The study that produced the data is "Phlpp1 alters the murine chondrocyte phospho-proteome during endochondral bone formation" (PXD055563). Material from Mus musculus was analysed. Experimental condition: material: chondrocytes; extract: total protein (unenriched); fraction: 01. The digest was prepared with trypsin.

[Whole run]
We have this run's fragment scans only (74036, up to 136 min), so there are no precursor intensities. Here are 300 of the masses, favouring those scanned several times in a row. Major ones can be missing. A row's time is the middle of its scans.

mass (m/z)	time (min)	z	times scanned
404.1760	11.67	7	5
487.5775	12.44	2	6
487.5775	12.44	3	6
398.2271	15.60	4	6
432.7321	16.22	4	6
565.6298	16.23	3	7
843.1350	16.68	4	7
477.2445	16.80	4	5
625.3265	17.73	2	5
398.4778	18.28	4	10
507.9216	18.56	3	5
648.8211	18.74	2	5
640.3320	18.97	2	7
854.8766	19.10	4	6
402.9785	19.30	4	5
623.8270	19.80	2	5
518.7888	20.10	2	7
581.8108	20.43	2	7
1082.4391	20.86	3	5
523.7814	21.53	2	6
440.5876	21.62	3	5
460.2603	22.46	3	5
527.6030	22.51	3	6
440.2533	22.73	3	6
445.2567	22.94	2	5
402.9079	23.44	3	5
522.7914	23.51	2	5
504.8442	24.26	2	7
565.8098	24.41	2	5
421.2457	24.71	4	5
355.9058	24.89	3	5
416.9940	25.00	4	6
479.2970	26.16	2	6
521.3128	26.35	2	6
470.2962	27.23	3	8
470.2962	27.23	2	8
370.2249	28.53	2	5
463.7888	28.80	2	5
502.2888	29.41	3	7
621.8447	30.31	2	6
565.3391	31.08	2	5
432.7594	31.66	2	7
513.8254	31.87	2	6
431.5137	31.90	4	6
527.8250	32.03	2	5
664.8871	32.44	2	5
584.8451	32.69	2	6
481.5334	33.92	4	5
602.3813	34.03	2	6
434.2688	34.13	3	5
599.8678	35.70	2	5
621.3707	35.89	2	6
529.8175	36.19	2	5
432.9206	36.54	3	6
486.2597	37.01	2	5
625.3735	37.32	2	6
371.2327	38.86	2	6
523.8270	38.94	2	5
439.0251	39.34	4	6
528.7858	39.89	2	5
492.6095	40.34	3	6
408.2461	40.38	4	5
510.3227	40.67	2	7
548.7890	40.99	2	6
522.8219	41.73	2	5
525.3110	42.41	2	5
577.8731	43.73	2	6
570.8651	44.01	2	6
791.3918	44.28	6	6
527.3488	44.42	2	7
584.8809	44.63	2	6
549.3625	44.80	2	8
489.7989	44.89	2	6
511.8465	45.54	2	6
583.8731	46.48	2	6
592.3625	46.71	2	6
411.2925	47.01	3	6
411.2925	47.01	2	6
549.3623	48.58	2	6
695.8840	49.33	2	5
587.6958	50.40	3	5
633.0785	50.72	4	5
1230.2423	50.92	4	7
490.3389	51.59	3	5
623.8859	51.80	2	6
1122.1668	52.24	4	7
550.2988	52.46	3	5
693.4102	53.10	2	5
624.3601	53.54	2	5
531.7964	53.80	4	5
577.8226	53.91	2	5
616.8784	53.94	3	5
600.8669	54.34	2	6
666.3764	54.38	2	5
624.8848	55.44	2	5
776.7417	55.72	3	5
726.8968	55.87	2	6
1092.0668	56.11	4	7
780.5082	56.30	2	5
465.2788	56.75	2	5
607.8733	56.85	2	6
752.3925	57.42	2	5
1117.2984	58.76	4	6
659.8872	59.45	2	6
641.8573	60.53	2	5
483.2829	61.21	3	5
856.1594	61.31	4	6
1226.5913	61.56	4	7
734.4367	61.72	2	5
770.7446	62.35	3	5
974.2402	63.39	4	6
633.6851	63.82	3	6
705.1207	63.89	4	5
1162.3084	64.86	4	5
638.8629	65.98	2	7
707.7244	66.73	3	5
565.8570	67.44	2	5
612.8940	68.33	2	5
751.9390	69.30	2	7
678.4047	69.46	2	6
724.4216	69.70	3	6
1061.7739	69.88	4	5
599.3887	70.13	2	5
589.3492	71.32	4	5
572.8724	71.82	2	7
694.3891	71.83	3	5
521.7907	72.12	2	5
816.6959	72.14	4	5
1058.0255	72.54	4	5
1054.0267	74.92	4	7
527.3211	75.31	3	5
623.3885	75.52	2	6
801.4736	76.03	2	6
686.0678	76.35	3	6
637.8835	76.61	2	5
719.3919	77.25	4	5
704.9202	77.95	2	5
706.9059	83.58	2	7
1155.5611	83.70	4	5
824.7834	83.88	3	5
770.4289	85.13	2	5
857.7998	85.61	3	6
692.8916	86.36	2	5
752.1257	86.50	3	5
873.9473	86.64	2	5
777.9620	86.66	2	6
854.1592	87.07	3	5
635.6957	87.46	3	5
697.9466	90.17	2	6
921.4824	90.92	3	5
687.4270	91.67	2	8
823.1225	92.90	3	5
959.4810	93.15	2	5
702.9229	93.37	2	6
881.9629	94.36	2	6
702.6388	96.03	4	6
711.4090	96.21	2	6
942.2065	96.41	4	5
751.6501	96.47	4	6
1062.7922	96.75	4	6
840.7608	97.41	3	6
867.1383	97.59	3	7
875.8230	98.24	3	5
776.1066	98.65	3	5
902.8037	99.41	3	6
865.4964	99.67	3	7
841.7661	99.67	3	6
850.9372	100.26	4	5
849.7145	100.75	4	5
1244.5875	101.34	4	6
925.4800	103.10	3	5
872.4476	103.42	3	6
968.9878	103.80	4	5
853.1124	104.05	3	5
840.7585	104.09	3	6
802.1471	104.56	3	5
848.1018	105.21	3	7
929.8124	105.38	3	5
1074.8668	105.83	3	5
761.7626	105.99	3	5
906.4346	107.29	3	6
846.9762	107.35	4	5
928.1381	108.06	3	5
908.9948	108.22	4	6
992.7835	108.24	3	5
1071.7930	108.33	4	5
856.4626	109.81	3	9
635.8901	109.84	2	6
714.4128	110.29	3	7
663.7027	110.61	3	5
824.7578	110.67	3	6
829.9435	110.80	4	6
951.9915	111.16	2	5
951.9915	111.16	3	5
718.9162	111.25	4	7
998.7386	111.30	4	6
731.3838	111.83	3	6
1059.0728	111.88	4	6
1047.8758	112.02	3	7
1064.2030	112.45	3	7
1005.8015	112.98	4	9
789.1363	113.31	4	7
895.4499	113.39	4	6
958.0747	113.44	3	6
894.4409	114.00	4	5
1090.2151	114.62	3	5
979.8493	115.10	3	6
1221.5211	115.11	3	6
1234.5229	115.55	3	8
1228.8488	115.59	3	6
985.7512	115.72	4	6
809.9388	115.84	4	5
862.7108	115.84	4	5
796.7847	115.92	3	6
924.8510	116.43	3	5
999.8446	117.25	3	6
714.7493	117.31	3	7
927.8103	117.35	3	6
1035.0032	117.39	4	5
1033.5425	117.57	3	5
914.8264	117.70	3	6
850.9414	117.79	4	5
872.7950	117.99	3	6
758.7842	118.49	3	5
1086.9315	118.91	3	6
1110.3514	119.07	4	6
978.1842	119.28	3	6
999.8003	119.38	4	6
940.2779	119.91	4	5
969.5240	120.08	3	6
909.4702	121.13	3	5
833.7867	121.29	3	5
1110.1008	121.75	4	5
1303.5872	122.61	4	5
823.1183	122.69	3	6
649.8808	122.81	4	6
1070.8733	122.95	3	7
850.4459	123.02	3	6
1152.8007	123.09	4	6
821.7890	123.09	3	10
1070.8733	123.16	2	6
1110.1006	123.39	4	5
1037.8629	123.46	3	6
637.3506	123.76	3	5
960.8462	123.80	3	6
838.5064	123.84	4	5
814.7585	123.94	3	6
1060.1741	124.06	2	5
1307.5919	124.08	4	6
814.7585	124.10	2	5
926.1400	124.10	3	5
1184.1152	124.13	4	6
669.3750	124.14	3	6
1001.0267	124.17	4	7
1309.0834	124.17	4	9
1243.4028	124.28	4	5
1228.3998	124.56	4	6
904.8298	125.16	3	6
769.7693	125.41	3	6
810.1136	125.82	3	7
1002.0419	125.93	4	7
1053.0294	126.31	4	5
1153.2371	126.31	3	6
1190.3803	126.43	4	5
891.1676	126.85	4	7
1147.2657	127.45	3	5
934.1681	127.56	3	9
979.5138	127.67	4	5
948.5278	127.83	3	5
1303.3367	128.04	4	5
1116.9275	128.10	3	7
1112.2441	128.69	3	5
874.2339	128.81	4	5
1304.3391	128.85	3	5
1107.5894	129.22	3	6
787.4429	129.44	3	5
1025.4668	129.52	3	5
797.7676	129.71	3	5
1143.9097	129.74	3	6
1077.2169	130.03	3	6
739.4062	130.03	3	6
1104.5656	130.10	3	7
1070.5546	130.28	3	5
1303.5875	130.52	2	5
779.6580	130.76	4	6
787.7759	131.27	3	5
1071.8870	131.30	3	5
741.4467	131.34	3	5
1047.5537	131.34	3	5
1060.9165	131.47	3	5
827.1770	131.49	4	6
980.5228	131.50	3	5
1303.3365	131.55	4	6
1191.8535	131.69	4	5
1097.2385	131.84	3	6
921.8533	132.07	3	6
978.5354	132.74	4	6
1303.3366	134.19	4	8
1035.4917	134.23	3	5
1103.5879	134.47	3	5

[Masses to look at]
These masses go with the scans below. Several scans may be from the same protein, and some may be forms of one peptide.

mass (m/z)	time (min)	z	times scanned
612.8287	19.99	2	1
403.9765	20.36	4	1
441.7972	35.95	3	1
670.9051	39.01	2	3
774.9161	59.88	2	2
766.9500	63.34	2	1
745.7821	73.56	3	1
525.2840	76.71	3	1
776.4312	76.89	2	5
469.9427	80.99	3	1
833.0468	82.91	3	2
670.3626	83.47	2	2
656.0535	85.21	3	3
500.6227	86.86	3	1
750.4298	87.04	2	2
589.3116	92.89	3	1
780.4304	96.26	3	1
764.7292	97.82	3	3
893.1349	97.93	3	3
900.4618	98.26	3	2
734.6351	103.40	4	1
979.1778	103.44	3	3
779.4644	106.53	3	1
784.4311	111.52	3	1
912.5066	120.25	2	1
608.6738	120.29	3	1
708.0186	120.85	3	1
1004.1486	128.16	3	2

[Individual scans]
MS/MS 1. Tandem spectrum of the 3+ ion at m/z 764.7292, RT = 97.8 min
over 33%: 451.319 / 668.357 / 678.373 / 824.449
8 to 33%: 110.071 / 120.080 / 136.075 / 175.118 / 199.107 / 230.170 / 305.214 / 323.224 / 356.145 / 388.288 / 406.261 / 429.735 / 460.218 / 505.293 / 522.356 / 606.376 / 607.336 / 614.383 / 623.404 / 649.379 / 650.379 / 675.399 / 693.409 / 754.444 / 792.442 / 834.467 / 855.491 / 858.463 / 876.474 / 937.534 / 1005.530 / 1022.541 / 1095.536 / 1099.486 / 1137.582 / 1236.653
Top hit: [+304.2071]-TLSSMIM[+15.9949]ADTSGYYK[+304.2071] [99%]
What each peak is: 136.075 Imm-Y | 305.214 intact tag | 406.261 b1 | 451.319 y1 | 606.376 b3 | 614.383 y2 | 675.399 b4-H2O | 693.409 b4 | 824.449 b5 | 834.467 y4 | 937.534 b6 | 1022.541 y6 | 1137.582 y7

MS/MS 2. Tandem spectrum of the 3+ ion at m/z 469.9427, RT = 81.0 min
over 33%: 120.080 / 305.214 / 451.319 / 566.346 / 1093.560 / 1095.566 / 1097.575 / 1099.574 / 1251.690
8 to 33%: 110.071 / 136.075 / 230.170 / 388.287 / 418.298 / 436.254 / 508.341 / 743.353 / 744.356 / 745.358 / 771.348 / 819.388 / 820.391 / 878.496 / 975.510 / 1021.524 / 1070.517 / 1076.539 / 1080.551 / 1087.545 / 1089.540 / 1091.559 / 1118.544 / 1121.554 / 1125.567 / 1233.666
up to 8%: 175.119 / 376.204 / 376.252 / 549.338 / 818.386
Top hit: [+304.2071]-MITIDGK[+304.2071], carrying a sodium ion in place of a proton (+21.982 Da) at an undetermined site [40%]
What each peak is: 305.214 intact tag | 436.254 b1 | 451.319 y1 | 508.341 y2 | 549.338 b2

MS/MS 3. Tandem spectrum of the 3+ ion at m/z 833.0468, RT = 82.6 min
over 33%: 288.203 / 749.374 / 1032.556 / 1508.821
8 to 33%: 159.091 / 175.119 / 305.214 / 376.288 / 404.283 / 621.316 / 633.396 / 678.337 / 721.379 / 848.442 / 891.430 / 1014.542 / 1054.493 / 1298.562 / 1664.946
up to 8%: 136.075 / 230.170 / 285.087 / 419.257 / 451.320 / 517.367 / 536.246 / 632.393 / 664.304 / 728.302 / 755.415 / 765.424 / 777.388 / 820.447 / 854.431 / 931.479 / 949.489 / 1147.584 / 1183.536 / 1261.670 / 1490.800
Top hit: [+304.2071]-NSDGAVTWDEYNIQM[+15.9949]YDR [90%]
What each peak is: 136.075 Imm-Y | 159.091 Imm-W | 175.119 y1 | 305.214 intact tag | 419.257 b1 | 536.246 y4-CH4SO | 621.316 b3 | 664.304 y5-CH4SO | 678.337 b4 | 721.379 a5 | 728.302 y5 | 749.374 b5 | 777.388 y6-CH4SO | 820.447 a6 | 848.442 b6 | 891.430 y7-CH4SO | 931.479 b7-H2O | 949.489 b7 | 1054.493 y8-CH4SO | 1183.536 y9-CH4SO | 1298.562 y10-CH4SO

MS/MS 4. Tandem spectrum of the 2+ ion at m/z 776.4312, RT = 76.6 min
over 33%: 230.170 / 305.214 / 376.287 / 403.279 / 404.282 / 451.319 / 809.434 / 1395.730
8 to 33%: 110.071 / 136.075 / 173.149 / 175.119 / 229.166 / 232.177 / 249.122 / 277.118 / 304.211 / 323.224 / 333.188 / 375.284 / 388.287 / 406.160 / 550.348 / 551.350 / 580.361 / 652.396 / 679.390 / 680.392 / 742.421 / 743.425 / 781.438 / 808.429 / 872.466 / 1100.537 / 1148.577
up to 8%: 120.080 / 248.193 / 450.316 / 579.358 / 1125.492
Top hit: [+304.2071]-VFEEYEK[+304.2071] [99%]
What each peak is: 120.080 Imm-F | 136.075 Imm-Y | 249.122 internal FE-CO | 277.118 internal FE | 305.214 intact tag | 376.287 a1 | 404.282 b1 | 406.160 internal FEE | 451.319 y1 | 551.350 b2 | 580.361 y2 | 652.396 a3 | 680.392 b3 | 743.425 y3 | 781.438 a4 | 809.434 b4 | 872.466 y4 | 1148.577 y6

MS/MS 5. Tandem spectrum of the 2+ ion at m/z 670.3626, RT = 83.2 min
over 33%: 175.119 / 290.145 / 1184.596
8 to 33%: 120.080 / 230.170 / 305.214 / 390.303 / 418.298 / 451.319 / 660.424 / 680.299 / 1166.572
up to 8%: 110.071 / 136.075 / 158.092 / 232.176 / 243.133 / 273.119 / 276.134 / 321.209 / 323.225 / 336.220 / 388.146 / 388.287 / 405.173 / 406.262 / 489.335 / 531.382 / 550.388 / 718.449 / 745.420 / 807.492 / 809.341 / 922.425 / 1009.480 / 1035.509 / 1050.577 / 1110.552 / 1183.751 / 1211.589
Top hit: [+304.2071]-LLEFQN[+0.9840]DR [99%]
What each peak is: 120.080 Imm-F | 158.092 y1-NH3 | 175.119 y1 | 243.133 internal LE | 273.119 y2-NH3 | 276.134 internal FQ | 290.145 y2 | 305.214 intact tag | 388.146 y3-NH3 | 390.303 a1 | 405.173 y3 | 418.298 b1 | 531.382 b2 | 660.424 b3 | 680.299 y5 | 807.492 b4 | 809.341 y6 | 922.425 y7 | 1050.577 b6

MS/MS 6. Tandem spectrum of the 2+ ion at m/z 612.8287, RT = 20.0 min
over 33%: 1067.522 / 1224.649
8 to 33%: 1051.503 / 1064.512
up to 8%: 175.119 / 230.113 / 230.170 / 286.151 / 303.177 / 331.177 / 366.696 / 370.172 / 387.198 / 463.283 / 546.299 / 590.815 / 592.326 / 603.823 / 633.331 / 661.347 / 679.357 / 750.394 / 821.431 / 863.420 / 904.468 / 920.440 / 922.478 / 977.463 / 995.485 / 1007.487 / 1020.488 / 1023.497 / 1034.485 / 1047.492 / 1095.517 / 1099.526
Top hit: [+304.2071]-GTESAATQR [99%]
What each peak is: 175.119 y1 | 286.151 y2-NH3 | 303.177 y2 | 387.198 y3-NH3 | 463.283 b2 | 546.299 y5 | 592.326 b3 | 603.823 prec-H2O²⁺ | 633.331 y6 | 661.347 b4-H2O | 679.357 b4 | 750.394 b5 | 821.431 b6 | 863.420 y8 | 904.468 b7-H2O | 922.478 b7 | 1224.649 prec

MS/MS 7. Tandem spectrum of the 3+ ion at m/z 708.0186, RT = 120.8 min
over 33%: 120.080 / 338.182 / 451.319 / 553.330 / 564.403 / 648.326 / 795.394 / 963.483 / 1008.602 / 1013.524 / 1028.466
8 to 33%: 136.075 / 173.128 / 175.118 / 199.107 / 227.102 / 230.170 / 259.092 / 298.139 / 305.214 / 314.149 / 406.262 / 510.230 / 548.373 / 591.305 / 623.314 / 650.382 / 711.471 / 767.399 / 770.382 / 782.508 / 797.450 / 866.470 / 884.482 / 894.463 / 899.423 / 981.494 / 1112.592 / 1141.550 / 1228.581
Top hit: [+304.2071]-NGDGFVSLEEFLGDYR [99%]
What each peak is: 120.080 Imm-F | 136.075 Imm-Y | 175.118 y1 | 259.092 internal EE | 305.214 intact tag | 338.182 y2 | 510.230 y4 | 591.305 b3 | 623.314 y5 | 648.326 b4 | 767.399 a5 | 770.382 y6 | 795.394 b5 | 866.470 a6 | 894.463 b6 | 899.423 y7 | 963.483 b7-H2O | 981.494 b7 | 1028.466 y8 | 1141.550 y9 | 1228.581 y10
Another precursor seems to contribute: [+304.2071]-TFPFSEVPEAFLK[+304.2071]/3 at m/z 707.40, with 451.319 y1 | 553.330 b2 | 564.403 y2 | 650.382 b3 | 711.471 y3 | 782.508 y4 | 797.450 b4 | 884.482 b5 | 1008.602 y6 | 1013.524 b6 | 1112.592 b7

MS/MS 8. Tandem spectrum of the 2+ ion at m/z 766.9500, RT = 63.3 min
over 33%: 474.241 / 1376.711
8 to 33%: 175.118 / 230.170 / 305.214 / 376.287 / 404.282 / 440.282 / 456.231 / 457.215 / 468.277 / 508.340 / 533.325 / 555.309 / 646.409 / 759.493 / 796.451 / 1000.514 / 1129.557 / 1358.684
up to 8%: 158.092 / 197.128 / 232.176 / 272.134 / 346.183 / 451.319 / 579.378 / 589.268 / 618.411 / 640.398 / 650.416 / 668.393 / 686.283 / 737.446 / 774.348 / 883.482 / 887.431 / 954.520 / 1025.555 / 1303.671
Top hit: [+304.2071]-YSLQSAAGK[+304.2071] [99%]
What each peak is: 305.214 intact tag | 440.282 a1 | 451.319 y1 | 468.277 b1 | 508.340 y2 | 555.309 b2 | 579.378 y3 | 640.398 a3 | 650.416 y4 | 668.393 b3 | 737.446 y5 | 796.451 b4 | 883.482 b5 | 954.520 b6 | 1025.555 b7
Another precursor seems to contribute: [+304.2071]-VEIIANDQGNR/2 at m/z 766.92, with 175.118 y1 | 346.183 y3 | 474.241 y4 | 533.325 b2 | 589.268 y5 | 646.409 b3 | 759.493 b4 | 774.348 y7 | 887.431 y8 | 1000.514 y9 | 1129.557 y10

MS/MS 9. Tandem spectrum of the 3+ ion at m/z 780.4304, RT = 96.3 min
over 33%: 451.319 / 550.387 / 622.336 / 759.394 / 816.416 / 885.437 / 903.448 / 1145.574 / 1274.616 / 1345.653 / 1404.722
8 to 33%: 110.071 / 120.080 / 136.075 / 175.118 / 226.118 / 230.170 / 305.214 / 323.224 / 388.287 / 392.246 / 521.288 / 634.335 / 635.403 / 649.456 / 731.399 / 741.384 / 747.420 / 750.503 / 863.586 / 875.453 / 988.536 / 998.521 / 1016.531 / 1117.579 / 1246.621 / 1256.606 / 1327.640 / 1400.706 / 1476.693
Top hit: [+304.2071]-SETHGSLEEAMLTVVK[+304.2071] [99%]
What each peak is: 110.071 Imm-H | 305.214 intact tag | 392.246 b1 | 451.319 y1 | 521.288 b2 | 550.387 y2 | 622.336 b3 | 649.456 y3 | 731.399 a4 | 741.384 b4-H2O | 750.503 y4 | 759.394 b4 | 816.416 b5 | 863.586 y5 | 875.453 a6 | 885.437 b6-H2O | 903.448 b6 | 988.536 a7 | 998.521 b7-H2O | 1016.531 b7 | 1117.579 a8 | 1145.574 b8 | 1246.621 a9 | 1256.606 b9-H2O | 1274.616 b9 | 1327.640 b10-H2O | 1345.653 b10 | 1476.693 b11

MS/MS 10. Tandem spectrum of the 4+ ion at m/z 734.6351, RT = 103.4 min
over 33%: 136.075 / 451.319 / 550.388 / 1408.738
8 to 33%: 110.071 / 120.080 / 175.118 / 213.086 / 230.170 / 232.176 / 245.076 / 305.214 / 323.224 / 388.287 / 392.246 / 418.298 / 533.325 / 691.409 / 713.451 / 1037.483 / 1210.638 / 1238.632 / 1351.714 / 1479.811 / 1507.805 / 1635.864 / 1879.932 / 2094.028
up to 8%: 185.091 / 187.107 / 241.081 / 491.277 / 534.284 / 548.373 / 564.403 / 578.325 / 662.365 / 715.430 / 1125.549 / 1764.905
Top hit: [+304.2071]-ADYDREALLGVQEDVDEYVK[+304.2071] [99%]
What each peak is: 136.075 Imm-Y | 245.076 internal ED | 305.214 intact tag | 451.319 y1 | 491.277 b2 | 550.388 y2 | 713.451 y3 | 1037.483 b6-NH3 | 1125.549 b7 | 1210.638 a8 | 1238.632 b8 | 1351.714 b9 | 1408.738 b10 | 1479.811 a11 | 1507.805 b11 | 1635.864 b12 | 1764.905 b13 | 1879.932 b14 | 2094.028 b16

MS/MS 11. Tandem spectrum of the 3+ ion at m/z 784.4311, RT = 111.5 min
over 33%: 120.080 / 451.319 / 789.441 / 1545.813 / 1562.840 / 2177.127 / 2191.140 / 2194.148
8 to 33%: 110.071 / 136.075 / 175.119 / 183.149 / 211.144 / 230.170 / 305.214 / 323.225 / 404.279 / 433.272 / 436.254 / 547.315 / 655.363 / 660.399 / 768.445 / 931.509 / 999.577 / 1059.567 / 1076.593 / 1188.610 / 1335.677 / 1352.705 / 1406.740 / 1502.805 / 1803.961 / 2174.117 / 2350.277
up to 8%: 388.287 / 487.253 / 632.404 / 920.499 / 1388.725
Top hit: [+304.2071]-QNLEPLFEQYINNLRR [90%]
What each peak is: 120.080 Imm-F | 136.075 Imm-Y | 175.119 y1 | 183.149 internal PL-CO | 211.144 internal PL | 305.214 intact tag | 433.272 b1 | 487.253 internal EPLF | 547.315 b2 | 632.404 a3 | 655.363 y5-NH3 | 660.399 b3 | 768.445 y6-NH3 | 789.441 b4 | 931.509 y7-NH3 | 999.577 b6 | 1059.567 y8-NH3 | 1076.593 y8 | 1188.610 y9-NH3 | 1335.677 y10-NH3 | 1352.705 y10 | 1545.813 y12-NH3 | 1562.840 y12

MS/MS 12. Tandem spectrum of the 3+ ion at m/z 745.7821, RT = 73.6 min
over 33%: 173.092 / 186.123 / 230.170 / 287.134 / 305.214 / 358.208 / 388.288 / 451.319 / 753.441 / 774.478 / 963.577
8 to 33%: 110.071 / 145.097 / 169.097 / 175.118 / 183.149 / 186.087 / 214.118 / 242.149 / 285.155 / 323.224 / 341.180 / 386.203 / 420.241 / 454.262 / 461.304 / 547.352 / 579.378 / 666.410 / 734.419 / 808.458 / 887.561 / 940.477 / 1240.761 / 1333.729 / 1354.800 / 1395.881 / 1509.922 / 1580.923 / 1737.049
Top hit: TANVLGAVNK[+304.2071]PLSSAGK[+304.2071] [99%]
What each peak is: 145.097 a2 | 173.092 b2 | 186.087 internal AN | 186.123 internal NV-CO | 214.118 internal NV | 242.149 internal LGA | 285.155 internal ANV | 287.134 b3 | 305.214 intact tag | 358.208 a4 | 386.203 b4 | 451.319 y1 | 547.352 internal NK[+304.2071] | 579.378 y3 | 666.410 y4 | 753.441 y5 | 963.577 y7 | 1395.881 y8 | 1509.922 y9 | 1737.049 y12

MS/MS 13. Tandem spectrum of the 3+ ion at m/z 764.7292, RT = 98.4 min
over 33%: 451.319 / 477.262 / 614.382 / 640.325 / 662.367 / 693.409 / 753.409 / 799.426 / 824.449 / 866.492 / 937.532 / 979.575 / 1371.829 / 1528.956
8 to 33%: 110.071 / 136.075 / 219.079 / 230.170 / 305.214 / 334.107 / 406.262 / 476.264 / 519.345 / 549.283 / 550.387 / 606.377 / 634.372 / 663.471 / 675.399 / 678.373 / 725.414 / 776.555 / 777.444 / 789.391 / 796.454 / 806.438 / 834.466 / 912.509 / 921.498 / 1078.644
The same precursor as scan 1. The peaks in common include that scan's b1, b3, b4, b5, b6, y1, y2 and y4.
Top hit: [+304.2071]-TLSSMIM[+15.9949]ADTSGYYK[+304.2071] [99%]
What each peak is: 136.075 Imm-Y | 219.079 internal SM | 305.214 intact tag | 334.107 internal M[+15.9949]AD | 406.262 b1 | 451.319 y1 | 519.345 b2 | 606.377 b3 | 614.382 y2 | 675.399 b4-H2O | 693.409 b4 | 777.444 y3 | 796.454 a5 | 806.438 b5-H2O | 824.449 b5 | 834.466 y4 | 921.498 y5 | 937.532 b6

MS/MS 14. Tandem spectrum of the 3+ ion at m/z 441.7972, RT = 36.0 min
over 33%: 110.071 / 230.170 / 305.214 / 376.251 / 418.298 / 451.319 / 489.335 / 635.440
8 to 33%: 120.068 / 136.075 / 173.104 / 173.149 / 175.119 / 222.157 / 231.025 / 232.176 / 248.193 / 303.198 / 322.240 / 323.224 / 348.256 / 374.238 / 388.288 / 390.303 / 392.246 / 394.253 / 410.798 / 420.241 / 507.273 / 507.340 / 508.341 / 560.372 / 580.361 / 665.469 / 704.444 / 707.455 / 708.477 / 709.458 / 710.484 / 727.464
Top hit: no peptide assigned

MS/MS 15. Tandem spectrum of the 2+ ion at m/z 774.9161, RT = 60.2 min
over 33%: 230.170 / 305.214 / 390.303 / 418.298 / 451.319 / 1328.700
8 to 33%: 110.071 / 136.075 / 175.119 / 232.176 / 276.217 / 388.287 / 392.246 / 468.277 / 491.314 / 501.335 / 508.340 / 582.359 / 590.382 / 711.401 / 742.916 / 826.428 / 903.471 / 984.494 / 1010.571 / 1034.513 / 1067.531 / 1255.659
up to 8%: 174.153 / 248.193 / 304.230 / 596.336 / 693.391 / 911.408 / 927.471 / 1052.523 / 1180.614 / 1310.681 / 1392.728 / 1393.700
Top hit: [+304.2071]-IM[+15.9949]GTDEMK[+304.2071] [99%]
What each peak is: 305.214 intact tag | 390.303 a1 | 418.298 b1 | 451.319 y1 | 501.335 b2-CH4SO | 582.359 y2 | 693.391 y3-H2O | 711.401 y3 | 742.916 prec-CH4SO²⁺ | 826.428 y4 | 903.471 b6-CH4SO | 927.471 y5 | 984.494 y6 | 1034.513 b7-CH4SO | 1067.531 y7-CH4SO

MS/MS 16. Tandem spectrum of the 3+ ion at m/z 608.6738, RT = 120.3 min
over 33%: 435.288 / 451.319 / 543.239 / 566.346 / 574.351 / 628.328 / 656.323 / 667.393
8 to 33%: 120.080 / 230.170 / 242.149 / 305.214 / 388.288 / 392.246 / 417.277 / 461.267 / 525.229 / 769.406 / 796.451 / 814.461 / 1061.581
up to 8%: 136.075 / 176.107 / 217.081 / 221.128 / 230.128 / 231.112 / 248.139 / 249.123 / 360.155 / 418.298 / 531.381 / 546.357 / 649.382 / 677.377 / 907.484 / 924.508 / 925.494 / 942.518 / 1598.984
Top hit: [+304.2071]-SC[+47.9847]LLLQFTDK[+304.2071] [90%]
What each peak is: 120.080 Imm-F | 217.081 internal TD | 221.128 internal FT-CO | 231.112 internal FT-H2O | 242.149 internal LQ | 249.123 internal FT | 305.214 intact tag | 392.246 b1 | 451.319 y1 | 525.229 b2-H2O | 543.239 b2 | 566.346 y2 | 628.328 a3 | 649.382 y3-H2O | 656.323 b3 | 667.393 y3 | 769.406 b4 | 796.451 y4-H2O | 814.461 y4 | 924.508 y5-H2O | 925.494 y5-NH3 | 942.518 y5

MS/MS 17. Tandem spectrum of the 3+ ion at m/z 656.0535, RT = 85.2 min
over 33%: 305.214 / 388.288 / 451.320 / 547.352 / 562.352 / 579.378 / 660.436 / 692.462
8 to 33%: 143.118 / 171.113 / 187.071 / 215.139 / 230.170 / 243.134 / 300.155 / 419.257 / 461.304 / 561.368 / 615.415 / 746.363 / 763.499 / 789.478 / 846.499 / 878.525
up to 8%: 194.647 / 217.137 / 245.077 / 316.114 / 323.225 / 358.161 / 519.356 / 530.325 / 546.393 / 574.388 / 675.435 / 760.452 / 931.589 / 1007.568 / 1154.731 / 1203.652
Top hit: NK[+304.2071]LEGLEDALQK[+304.2071] [99%]
What each peak is: 143.118 internal GL-CO | 171.113 internal GL | 187.071 internal EG | 215.139 internal LE-CO | 243.134 internal LE | 245.077 internal ED | 300.155 internal LEG | 305.214 intact tag | 316.114 internal EDA | 358.161 internal LED | 451.320 y1 | 519.356 a2 | 530.325 b2-NH3 | 546.393 internal K[+304.2071]L | 547.352 b2 | 561.368 y2-H2O | 562.352 y2-NH3 | 579.378 y2 | 660.436 b3 | 675.435 y3-NH3 | 692.462 y3 | 763.499 y4 | 789.478 b4 | 846.499 b5 | 878.525 y5 | 1007.568 y6 | 1203.652 b8

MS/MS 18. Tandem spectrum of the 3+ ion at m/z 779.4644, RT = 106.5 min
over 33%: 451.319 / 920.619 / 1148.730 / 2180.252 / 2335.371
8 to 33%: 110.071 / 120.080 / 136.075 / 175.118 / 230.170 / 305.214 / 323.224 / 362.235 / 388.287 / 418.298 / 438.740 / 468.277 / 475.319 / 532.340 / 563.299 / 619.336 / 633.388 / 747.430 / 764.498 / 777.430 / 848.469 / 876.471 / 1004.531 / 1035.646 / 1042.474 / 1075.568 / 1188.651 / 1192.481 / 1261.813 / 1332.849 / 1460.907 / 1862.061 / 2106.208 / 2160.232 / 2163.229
Top hit: [+304.2071]-GIGTNEQAIIDVLTK[+304.2071]R [99%]
What each peak is: 175.118 y1 | 305.214 intact tag | 362.235 b1 | 475.319 b2 | 532.340 b3 | 633.388 b4 | 747.430 b5 | 876.471 b6 | 920.619 y5 | 1004.531 b7 | 1035.646 y6 | 1075.568 b8 | 1148.730 y7 | 1188.651 b9 | 1261.813 y8 | 1332.849 y9 | 1460.907 y10 | 1862.061 y14

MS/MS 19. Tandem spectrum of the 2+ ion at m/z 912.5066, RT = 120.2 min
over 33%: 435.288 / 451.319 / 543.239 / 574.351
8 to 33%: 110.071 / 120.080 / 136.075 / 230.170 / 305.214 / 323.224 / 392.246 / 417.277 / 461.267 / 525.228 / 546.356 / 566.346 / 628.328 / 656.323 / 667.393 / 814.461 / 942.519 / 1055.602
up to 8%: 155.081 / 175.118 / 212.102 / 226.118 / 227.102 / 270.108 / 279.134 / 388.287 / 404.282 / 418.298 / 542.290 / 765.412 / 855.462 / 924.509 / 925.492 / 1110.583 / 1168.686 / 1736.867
Same neutral mass as scan 16, at another charge and at about the same time. Recurring here: that scan's b1, b2, b3, y1, y2, y3, y4 and y5.
Top hit: [+304.2071]-SC[+47.9847]LLLQFTDK[+304.2071] [90%]
What each peak is: 120.080 Imm-F | 305.214 intact tag | 392.246 b1 | 451.319 y1 | 525.228 b2-H2O | 543.239 b2 | 566.346 y2 | 628.328 a3 | 656.323 b3 | 667.393 y3 | 814.461 y4 | 924.509 y5-H2O | 925.492 y5-NH3 | 942.519 y5 | 1055.602 y6 | 1168.686 y7

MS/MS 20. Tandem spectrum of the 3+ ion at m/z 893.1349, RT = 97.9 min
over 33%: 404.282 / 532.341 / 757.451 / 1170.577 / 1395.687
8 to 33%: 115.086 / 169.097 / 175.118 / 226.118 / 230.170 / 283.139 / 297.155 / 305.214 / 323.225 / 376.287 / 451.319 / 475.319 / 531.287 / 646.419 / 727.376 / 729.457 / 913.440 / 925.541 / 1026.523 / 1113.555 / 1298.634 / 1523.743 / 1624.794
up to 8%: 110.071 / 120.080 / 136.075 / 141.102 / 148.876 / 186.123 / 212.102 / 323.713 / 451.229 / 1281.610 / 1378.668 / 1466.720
Top hit: [+304.2071]-VAGPQPAQTGAPQGSLGEYLFER [99%]
What each peak is: 120.080 Imm-F | 136.075 Imm-Y | 141.102 internal PA-CO | 169.097 internal PA | 175.118 y1 | 226.118 y3²⁺ | 283.139 internal GPQ | 297.155 internal QPA | 305.214 intact tag | 376.287 a1 | 404.282 b1 | 451.229 y3 | 475.319 b2 | 532.341 b3 | 727.376 y5 | 729.457 a5 | 757.451 b5 | 913.440 y7 | 925.541 b7 | 1026.523 y8 | 1113.555 y9 | 1170.577 y10 | 1281.610 y11-NH3 | 1298.634 y11 | 1378.668 y12-NH3 | 1395.687 y12 | 1466.720 y13 | 1523.743 y14 | 1624.794 y15

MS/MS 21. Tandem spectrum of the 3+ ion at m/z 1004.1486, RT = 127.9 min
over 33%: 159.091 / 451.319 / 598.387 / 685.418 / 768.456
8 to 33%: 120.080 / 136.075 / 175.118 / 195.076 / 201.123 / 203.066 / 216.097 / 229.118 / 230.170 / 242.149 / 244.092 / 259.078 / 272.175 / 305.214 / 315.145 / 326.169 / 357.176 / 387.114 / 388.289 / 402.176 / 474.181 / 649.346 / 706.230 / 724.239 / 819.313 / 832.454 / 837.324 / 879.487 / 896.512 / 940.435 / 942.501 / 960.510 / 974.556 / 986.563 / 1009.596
Top hit: IDSDSDGFLTENELSQWIQM[+15.9949]SFK[+304.2071] [90%]
What each peak is: 120.080 Imm-F | 159.091 Imm-W | 201.123 a2 | 203.066 internal DS | 216.097 internal SQ | 229.118 b2 | 242.149 internal IQ | 244.092 internal EN | 305.214 intact tag | 315.145 internal QW | 357.176 internal NEL | 402.176 internal SQW | 451.319 y1 | 474.181 internal TENE | 598.387 y2 | 685.418 y3 | 768.456 y4-CH4SO | 819.313 b8-H2O | 832.454 y4 | 837.324 b8 | 896.512 y5-CH4SO | 942.501 y5-H2O | 960.510 y5 | 1009.596 y6-CH4SO

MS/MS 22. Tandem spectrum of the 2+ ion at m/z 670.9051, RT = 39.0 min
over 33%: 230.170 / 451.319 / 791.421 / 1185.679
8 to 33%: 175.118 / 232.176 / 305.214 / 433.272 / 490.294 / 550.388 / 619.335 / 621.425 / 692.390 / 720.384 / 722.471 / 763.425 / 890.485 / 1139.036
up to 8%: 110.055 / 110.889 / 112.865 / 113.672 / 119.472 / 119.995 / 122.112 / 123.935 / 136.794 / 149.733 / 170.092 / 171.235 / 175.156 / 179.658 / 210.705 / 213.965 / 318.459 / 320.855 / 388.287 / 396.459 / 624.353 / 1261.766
Top hit: [+304.2071]-GQETAVK[+304.2071] [98%]
What each peak is: 305.214 intact tag | 451.319 y1 | 490.294 b2 | 550.388 y2 | 619.335 b3 | 621.425 y3 | 692.390 a4 | 720.384 b4 | 722.471 y4 | 763.425 a5 | 791.421 b5 | 890.485 b6

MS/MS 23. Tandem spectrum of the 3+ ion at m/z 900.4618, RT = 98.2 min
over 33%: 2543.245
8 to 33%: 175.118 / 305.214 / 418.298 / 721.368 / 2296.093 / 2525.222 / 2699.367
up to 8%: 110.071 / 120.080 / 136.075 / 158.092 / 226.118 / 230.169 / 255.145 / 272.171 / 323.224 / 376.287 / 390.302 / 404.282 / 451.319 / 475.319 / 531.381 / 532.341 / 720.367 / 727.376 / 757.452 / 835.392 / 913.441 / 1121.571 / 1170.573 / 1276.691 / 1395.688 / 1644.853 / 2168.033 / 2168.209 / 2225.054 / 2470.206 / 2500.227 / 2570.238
Top hit: no reliable match

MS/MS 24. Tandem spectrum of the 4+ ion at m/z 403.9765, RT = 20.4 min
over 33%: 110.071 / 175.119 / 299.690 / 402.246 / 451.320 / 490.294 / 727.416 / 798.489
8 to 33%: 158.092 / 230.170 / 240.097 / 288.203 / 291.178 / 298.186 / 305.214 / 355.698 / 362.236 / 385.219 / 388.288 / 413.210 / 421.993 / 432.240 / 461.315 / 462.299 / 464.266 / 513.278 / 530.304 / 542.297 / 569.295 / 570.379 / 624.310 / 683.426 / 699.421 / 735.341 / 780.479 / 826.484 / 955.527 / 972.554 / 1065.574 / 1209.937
Top hit: [+304.2071]-RHEVEQQNIR [99%]
What each peak is: 110.071 Imm-H | 158.092 y1-NH3 | 175.119 y1 | 288.203 y2 | 291.178 b2-NH3²⁺ | 299.690 b2²⁺ | 305.214 intact tag | 355.698 b3-NH3²⁺ | 385.219 y3-NH3 | 402.246 y3 | 461.315 b1 | 513.278 y4-NH3 | 530.304 y4 | 542.297 b6²⁺ | 570.379 a2 | 699.421 a3 | 727.416 b3 | 798.489 a4 | 826.484 b4 | 955.527 b5 | 1065.574 b6-H2O

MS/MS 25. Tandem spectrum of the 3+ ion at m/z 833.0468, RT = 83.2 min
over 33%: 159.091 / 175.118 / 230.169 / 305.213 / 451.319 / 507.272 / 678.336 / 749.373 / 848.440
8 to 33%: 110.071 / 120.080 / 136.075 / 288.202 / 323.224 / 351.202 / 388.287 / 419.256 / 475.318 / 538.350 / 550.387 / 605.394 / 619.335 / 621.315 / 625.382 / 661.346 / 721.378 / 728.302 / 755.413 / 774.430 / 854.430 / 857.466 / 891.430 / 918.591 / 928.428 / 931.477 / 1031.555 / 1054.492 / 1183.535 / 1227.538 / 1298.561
The same precursor as scan 3. Shared peaks include that scan's b1, b3, b4, b5, b6, y1 and y5.
Top hit: [+304.2071]-NSDGAVTWDEYNIQM[+15.9949]YDR [90%]
What each peak is: 136.075 Imm-Y | 159.091 Imm-W | 175.118 y1 | 305.213 intact tag | 419.256 b1 | 621.315 b3 | 678.336 b4 | 721.378 a5 | 728.302 y5 | 749.373 b5 | 848.440 b6 | 891.430 y7-CH4SO | 931.477 b7-H2O | 1054.492 y8-CH4SO | 1183.535 y9-CH4SO | 1298.561 y10-CH4SO

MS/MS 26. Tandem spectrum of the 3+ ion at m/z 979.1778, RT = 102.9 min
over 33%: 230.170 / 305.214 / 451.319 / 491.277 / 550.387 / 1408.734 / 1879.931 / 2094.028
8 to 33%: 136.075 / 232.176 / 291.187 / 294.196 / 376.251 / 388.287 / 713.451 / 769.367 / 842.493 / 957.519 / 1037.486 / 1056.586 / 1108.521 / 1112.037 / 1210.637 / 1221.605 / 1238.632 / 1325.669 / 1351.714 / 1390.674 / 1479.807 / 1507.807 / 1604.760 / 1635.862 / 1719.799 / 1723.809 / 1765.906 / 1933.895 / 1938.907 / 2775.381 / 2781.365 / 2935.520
The same neutral mass as scan 10, at another charge. Recurring here: scan 10's b10, b11, b12, b14, b16, y1, y2 and y3.
Top hit: [+304.2071]-ADYDREALLGVQEDVDEYVK[+304.2071] [99%]
What each peak is: 136.075 Imm-Y | 305.214 intact tag | 376.251 b1 | 451.319 y1 | 491.277 b2 | 550.387 y2 | 713.451 y3 | 769.367 b4 | 842.493 y4 | 957.519 y5 | 1037.486 b6-NH3 | 1056.586 y6 | 1108.521 b7-NH3 | 1112.037 b17²⁺ | 1210.637 a8 | 1221.605 b8-NH3 | 1238.632 b8 | 1351.714 b9 | 1408.734 b10 | 1479.807 a11 | 1507.807 b11 | 1635.862 b12 | 1879.931 b14 | 2094.028 b16 | 2935.520 prec

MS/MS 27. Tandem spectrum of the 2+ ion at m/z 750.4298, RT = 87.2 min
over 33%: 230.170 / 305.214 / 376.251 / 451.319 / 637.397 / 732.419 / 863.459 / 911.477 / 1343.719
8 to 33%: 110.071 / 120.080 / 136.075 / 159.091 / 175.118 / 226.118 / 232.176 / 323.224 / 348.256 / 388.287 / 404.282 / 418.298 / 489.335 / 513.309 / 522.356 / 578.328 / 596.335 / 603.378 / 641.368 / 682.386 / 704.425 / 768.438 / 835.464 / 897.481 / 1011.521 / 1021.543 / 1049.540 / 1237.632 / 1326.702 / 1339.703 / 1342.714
Top hit: [+304.2071]-ALNEMWK[+304.2071] [99%]
What each peak is: 159.091 Imm-W | 305.214 intact tag | 348.256 a1 | 376.251 b1 | 451.319 y1 | 489.335 b2 | 603.378 b3 | 637.397 y2 | 704.425 a4 | 732.419 b4 | 768.438 y3 | 835.464 a5 | 863.459 b5 | 897.481 y4 | 1011.521 y5 | 1021.543 a6 | 1049.540 b6

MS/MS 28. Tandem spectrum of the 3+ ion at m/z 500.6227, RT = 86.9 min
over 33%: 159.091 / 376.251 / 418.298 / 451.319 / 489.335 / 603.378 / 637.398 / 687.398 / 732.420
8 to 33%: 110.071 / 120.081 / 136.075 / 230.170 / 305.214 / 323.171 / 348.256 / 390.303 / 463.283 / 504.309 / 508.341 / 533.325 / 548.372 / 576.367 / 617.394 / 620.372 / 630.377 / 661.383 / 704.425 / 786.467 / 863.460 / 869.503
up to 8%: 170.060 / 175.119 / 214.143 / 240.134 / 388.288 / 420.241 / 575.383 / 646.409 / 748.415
Same neutral mass as scan 27, at another charge and at about the same time. Shared peaks include scan 27's b1, b2, b3, b4, b5, y1 and y2.
Top hit: [+304.2071]-ALNEMWK[+304.2071] [99%]
What each peak is: 159.091 Imm-W | 305.214 intact tag | 348.256 a1 | 376.251 b1 | 451.319 y1 | 489.335 b2 | 575.383 a3 | 603.378 b3 | 620.372 y2-NH3 | 637.398 y2 | 704.425 a4 | 732.420 b4 | 863.460 b5

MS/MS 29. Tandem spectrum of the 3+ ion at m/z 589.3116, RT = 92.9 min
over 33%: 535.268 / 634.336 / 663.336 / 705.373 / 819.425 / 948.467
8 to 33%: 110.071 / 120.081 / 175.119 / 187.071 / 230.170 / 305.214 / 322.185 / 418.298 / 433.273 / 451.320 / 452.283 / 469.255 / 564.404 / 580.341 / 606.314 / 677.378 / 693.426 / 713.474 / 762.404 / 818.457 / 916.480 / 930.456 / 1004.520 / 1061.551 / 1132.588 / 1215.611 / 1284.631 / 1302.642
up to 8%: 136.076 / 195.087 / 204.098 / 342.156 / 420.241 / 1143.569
Top hit: [+304.2071]-DDVALEGVGHFFR [99%]
What each peak is: 110.071 Imm-H | 120.081 Imm-F | 175.119 y1 | 187.071 internal EG | 195.087 internal GH | 305.214 intact tag | 322.185 y2 | 342.156 internal GHF | 420.241 b1 | 469.255 y3 | 535.268 b2 | 606.314 y4 | 634.336 b3 | 663.336 y5 | 677.378 a4 | 705.373 b4 | 762.404 y6 | 818.457 b5 | 819.425 y7 | 930.456 y8-H2O | 948.467 y8 | 1004.520 b7 | 1061.551 y9 | 1132.588 y10

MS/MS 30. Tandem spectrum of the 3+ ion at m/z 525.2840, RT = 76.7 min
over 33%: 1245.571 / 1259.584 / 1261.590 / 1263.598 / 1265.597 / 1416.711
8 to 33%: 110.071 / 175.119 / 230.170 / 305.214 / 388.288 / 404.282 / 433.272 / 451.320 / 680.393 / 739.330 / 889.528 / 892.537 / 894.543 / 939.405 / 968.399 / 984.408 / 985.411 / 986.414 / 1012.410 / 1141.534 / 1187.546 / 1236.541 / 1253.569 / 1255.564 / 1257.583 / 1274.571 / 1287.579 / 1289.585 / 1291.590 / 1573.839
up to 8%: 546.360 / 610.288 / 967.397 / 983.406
Top hit: [+304.2071]-VFEEYEK[+304.2071] and a sodium ion in place of a proton (+21.982 Da), position not fixed by the fragments [25%]
What each peak is: 305.214 intact tag | 404.282 b1 | 451.320 y1 | 680.393 b3 | 1573.839 prec

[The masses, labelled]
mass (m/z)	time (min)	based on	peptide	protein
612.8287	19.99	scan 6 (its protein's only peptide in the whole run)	[+304.2071]-GTESAATQR	Dlgap5 (rests on one peptide)
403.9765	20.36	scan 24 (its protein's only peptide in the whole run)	[+304.2071]-RHEVEQQNIR	Taok3 (rests on one peptide)
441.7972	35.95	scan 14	no label	-
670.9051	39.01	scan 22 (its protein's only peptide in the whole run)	[+304.2071]-GQETAVK[+304.2071]	Stbd1 (rests on one peptide)
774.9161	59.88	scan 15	[+304.2071]-IM[+15.9949]GTDEMK[+304.2071]	Anxa8
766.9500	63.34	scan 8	[+304.2071]-YSLQSAAGK[+304.2071]	Pds5b
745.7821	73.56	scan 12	TANVLGAVNK[+304.2071]PLSSAGK[+304.2071]	Pds5b
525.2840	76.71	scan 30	[+304.2071]-VFEEYEK[+304.2071], carrying a sodium ion in place of a proton (+21.982 Da) at an undetermined site (only a guess)	Anxa8, if the peptide is right
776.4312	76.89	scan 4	[+304.2071]-VFEEYEK[+304.2071]	Anxa8
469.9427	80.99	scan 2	[+304.2071]-MITIDGK[+304.2071], carrying a sodium ion in place of a proton (+21.982 Da) at an undetermined site (only a guess)	Rab2a, if the peptide is right
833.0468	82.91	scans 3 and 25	[+304.2071]-NSDGAVTWDEYNIQM[+15.9949]YDR	Rcn2
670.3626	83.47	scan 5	[+304.2071]-LLEFQN[+0.9840]DR	Ftl1
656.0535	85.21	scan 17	NK[+304.2071]LEGLEDALQK[+304.2071]	KRT6A of Homo sapiens (or a close relative), a contaminant
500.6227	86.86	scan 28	[+304.2071]-ALNEMWK[+304.2071]	Pds5b (or a close relative)
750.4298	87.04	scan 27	[+304.2071]-ALNEMWK[+304.2071]	Pds5b (or a close relative)
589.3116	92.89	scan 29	[+304.2071]-DDVALEGVGHFFR	Ftl1
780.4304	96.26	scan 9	[+304.2071]-SETHGSLEEAMLTVVK[+304.2071]	Anxa8
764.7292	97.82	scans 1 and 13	[+304.2071]-TLSSMIM[+15.9949]ADTSGYYK[+304.2071]	Anxa8
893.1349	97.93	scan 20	[+304.2071]-VAGPQPAQTGAPQGSLGEYLFER	Ftl1
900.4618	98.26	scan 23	no label	-
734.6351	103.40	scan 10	[+304.2071]-ADYDREALLGVQEDVDEYVK[+304.2071]	Rcn2
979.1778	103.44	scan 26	[+304.2071]-ADYDREALLGVQEDVDEYVK[+304.2071]	Rcn2
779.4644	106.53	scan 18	[+304.2071]-GIGTNEQAIIDVLTK[+304.2071]R	Anxa8
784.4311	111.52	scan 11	[+304.2071]-QNLEPLFEQYINNLRR	KRT6A of Homo sapiens (or a close relative), a contaminant
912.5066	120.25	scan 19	[+304.2071]-SC[+47.9847]LLLQFTDK[+304.2071]	Rab2a (or a close relative)
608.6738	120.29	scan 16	[+304.2071]-SC[+47.9847]LLLQFTDK[+304.2071]	Rab2a (or a close relative)
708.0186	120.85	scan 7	[+304.2071]-NGDGFVSLEEFLGDYR	Rcn2
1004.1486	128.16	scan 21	IDSDSDGFLTENELSQWIQM[+15.9949]SFK[+304.2071]	Rcn2

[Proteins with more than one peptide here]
- Scans 1, 4, 9, 13, 15 and 18: 5 peptides of Annexin A8 (Anxa8, O35640). These scans cover residues 36-51, 193-200, 216-222, 234-249 and 302-316 of its 327 residues. Scan 30 may belong here too.
- Scans 3, 7, 10, 21, 25 and 26: 4 peptides of Reticulocalbin-2 (Rcn2, Q8BP92). These scans cover residues 40-59, 76-98, 115-132 and 204-219 of its 320 residues.
- Scans 5, 20 and 29: 3 peptides of Ferritin light chain 1 (Ftl1, P29391). These scans cover residues 41-53, 66-73 and 155-177 of its 183 residues.
- Scans 8, 12, 27 and 28: 3 peptides of Sister chromatid cohesion protein PDS5 homolog B (Pds5b, Q4VA53). These scans cover residues 419-427, 491-497 and 1127-1143 of its 1446 residues. 1 of the peptides could also come from a close relative.
- Scans 11 and 17: 2 peptides of Keratin, type II cytoskeletal 6A (KRT6A, P02538, Homo sapiens), a common contaminant. These scans cover residues 208-223 and 425-436 of its 564 residues.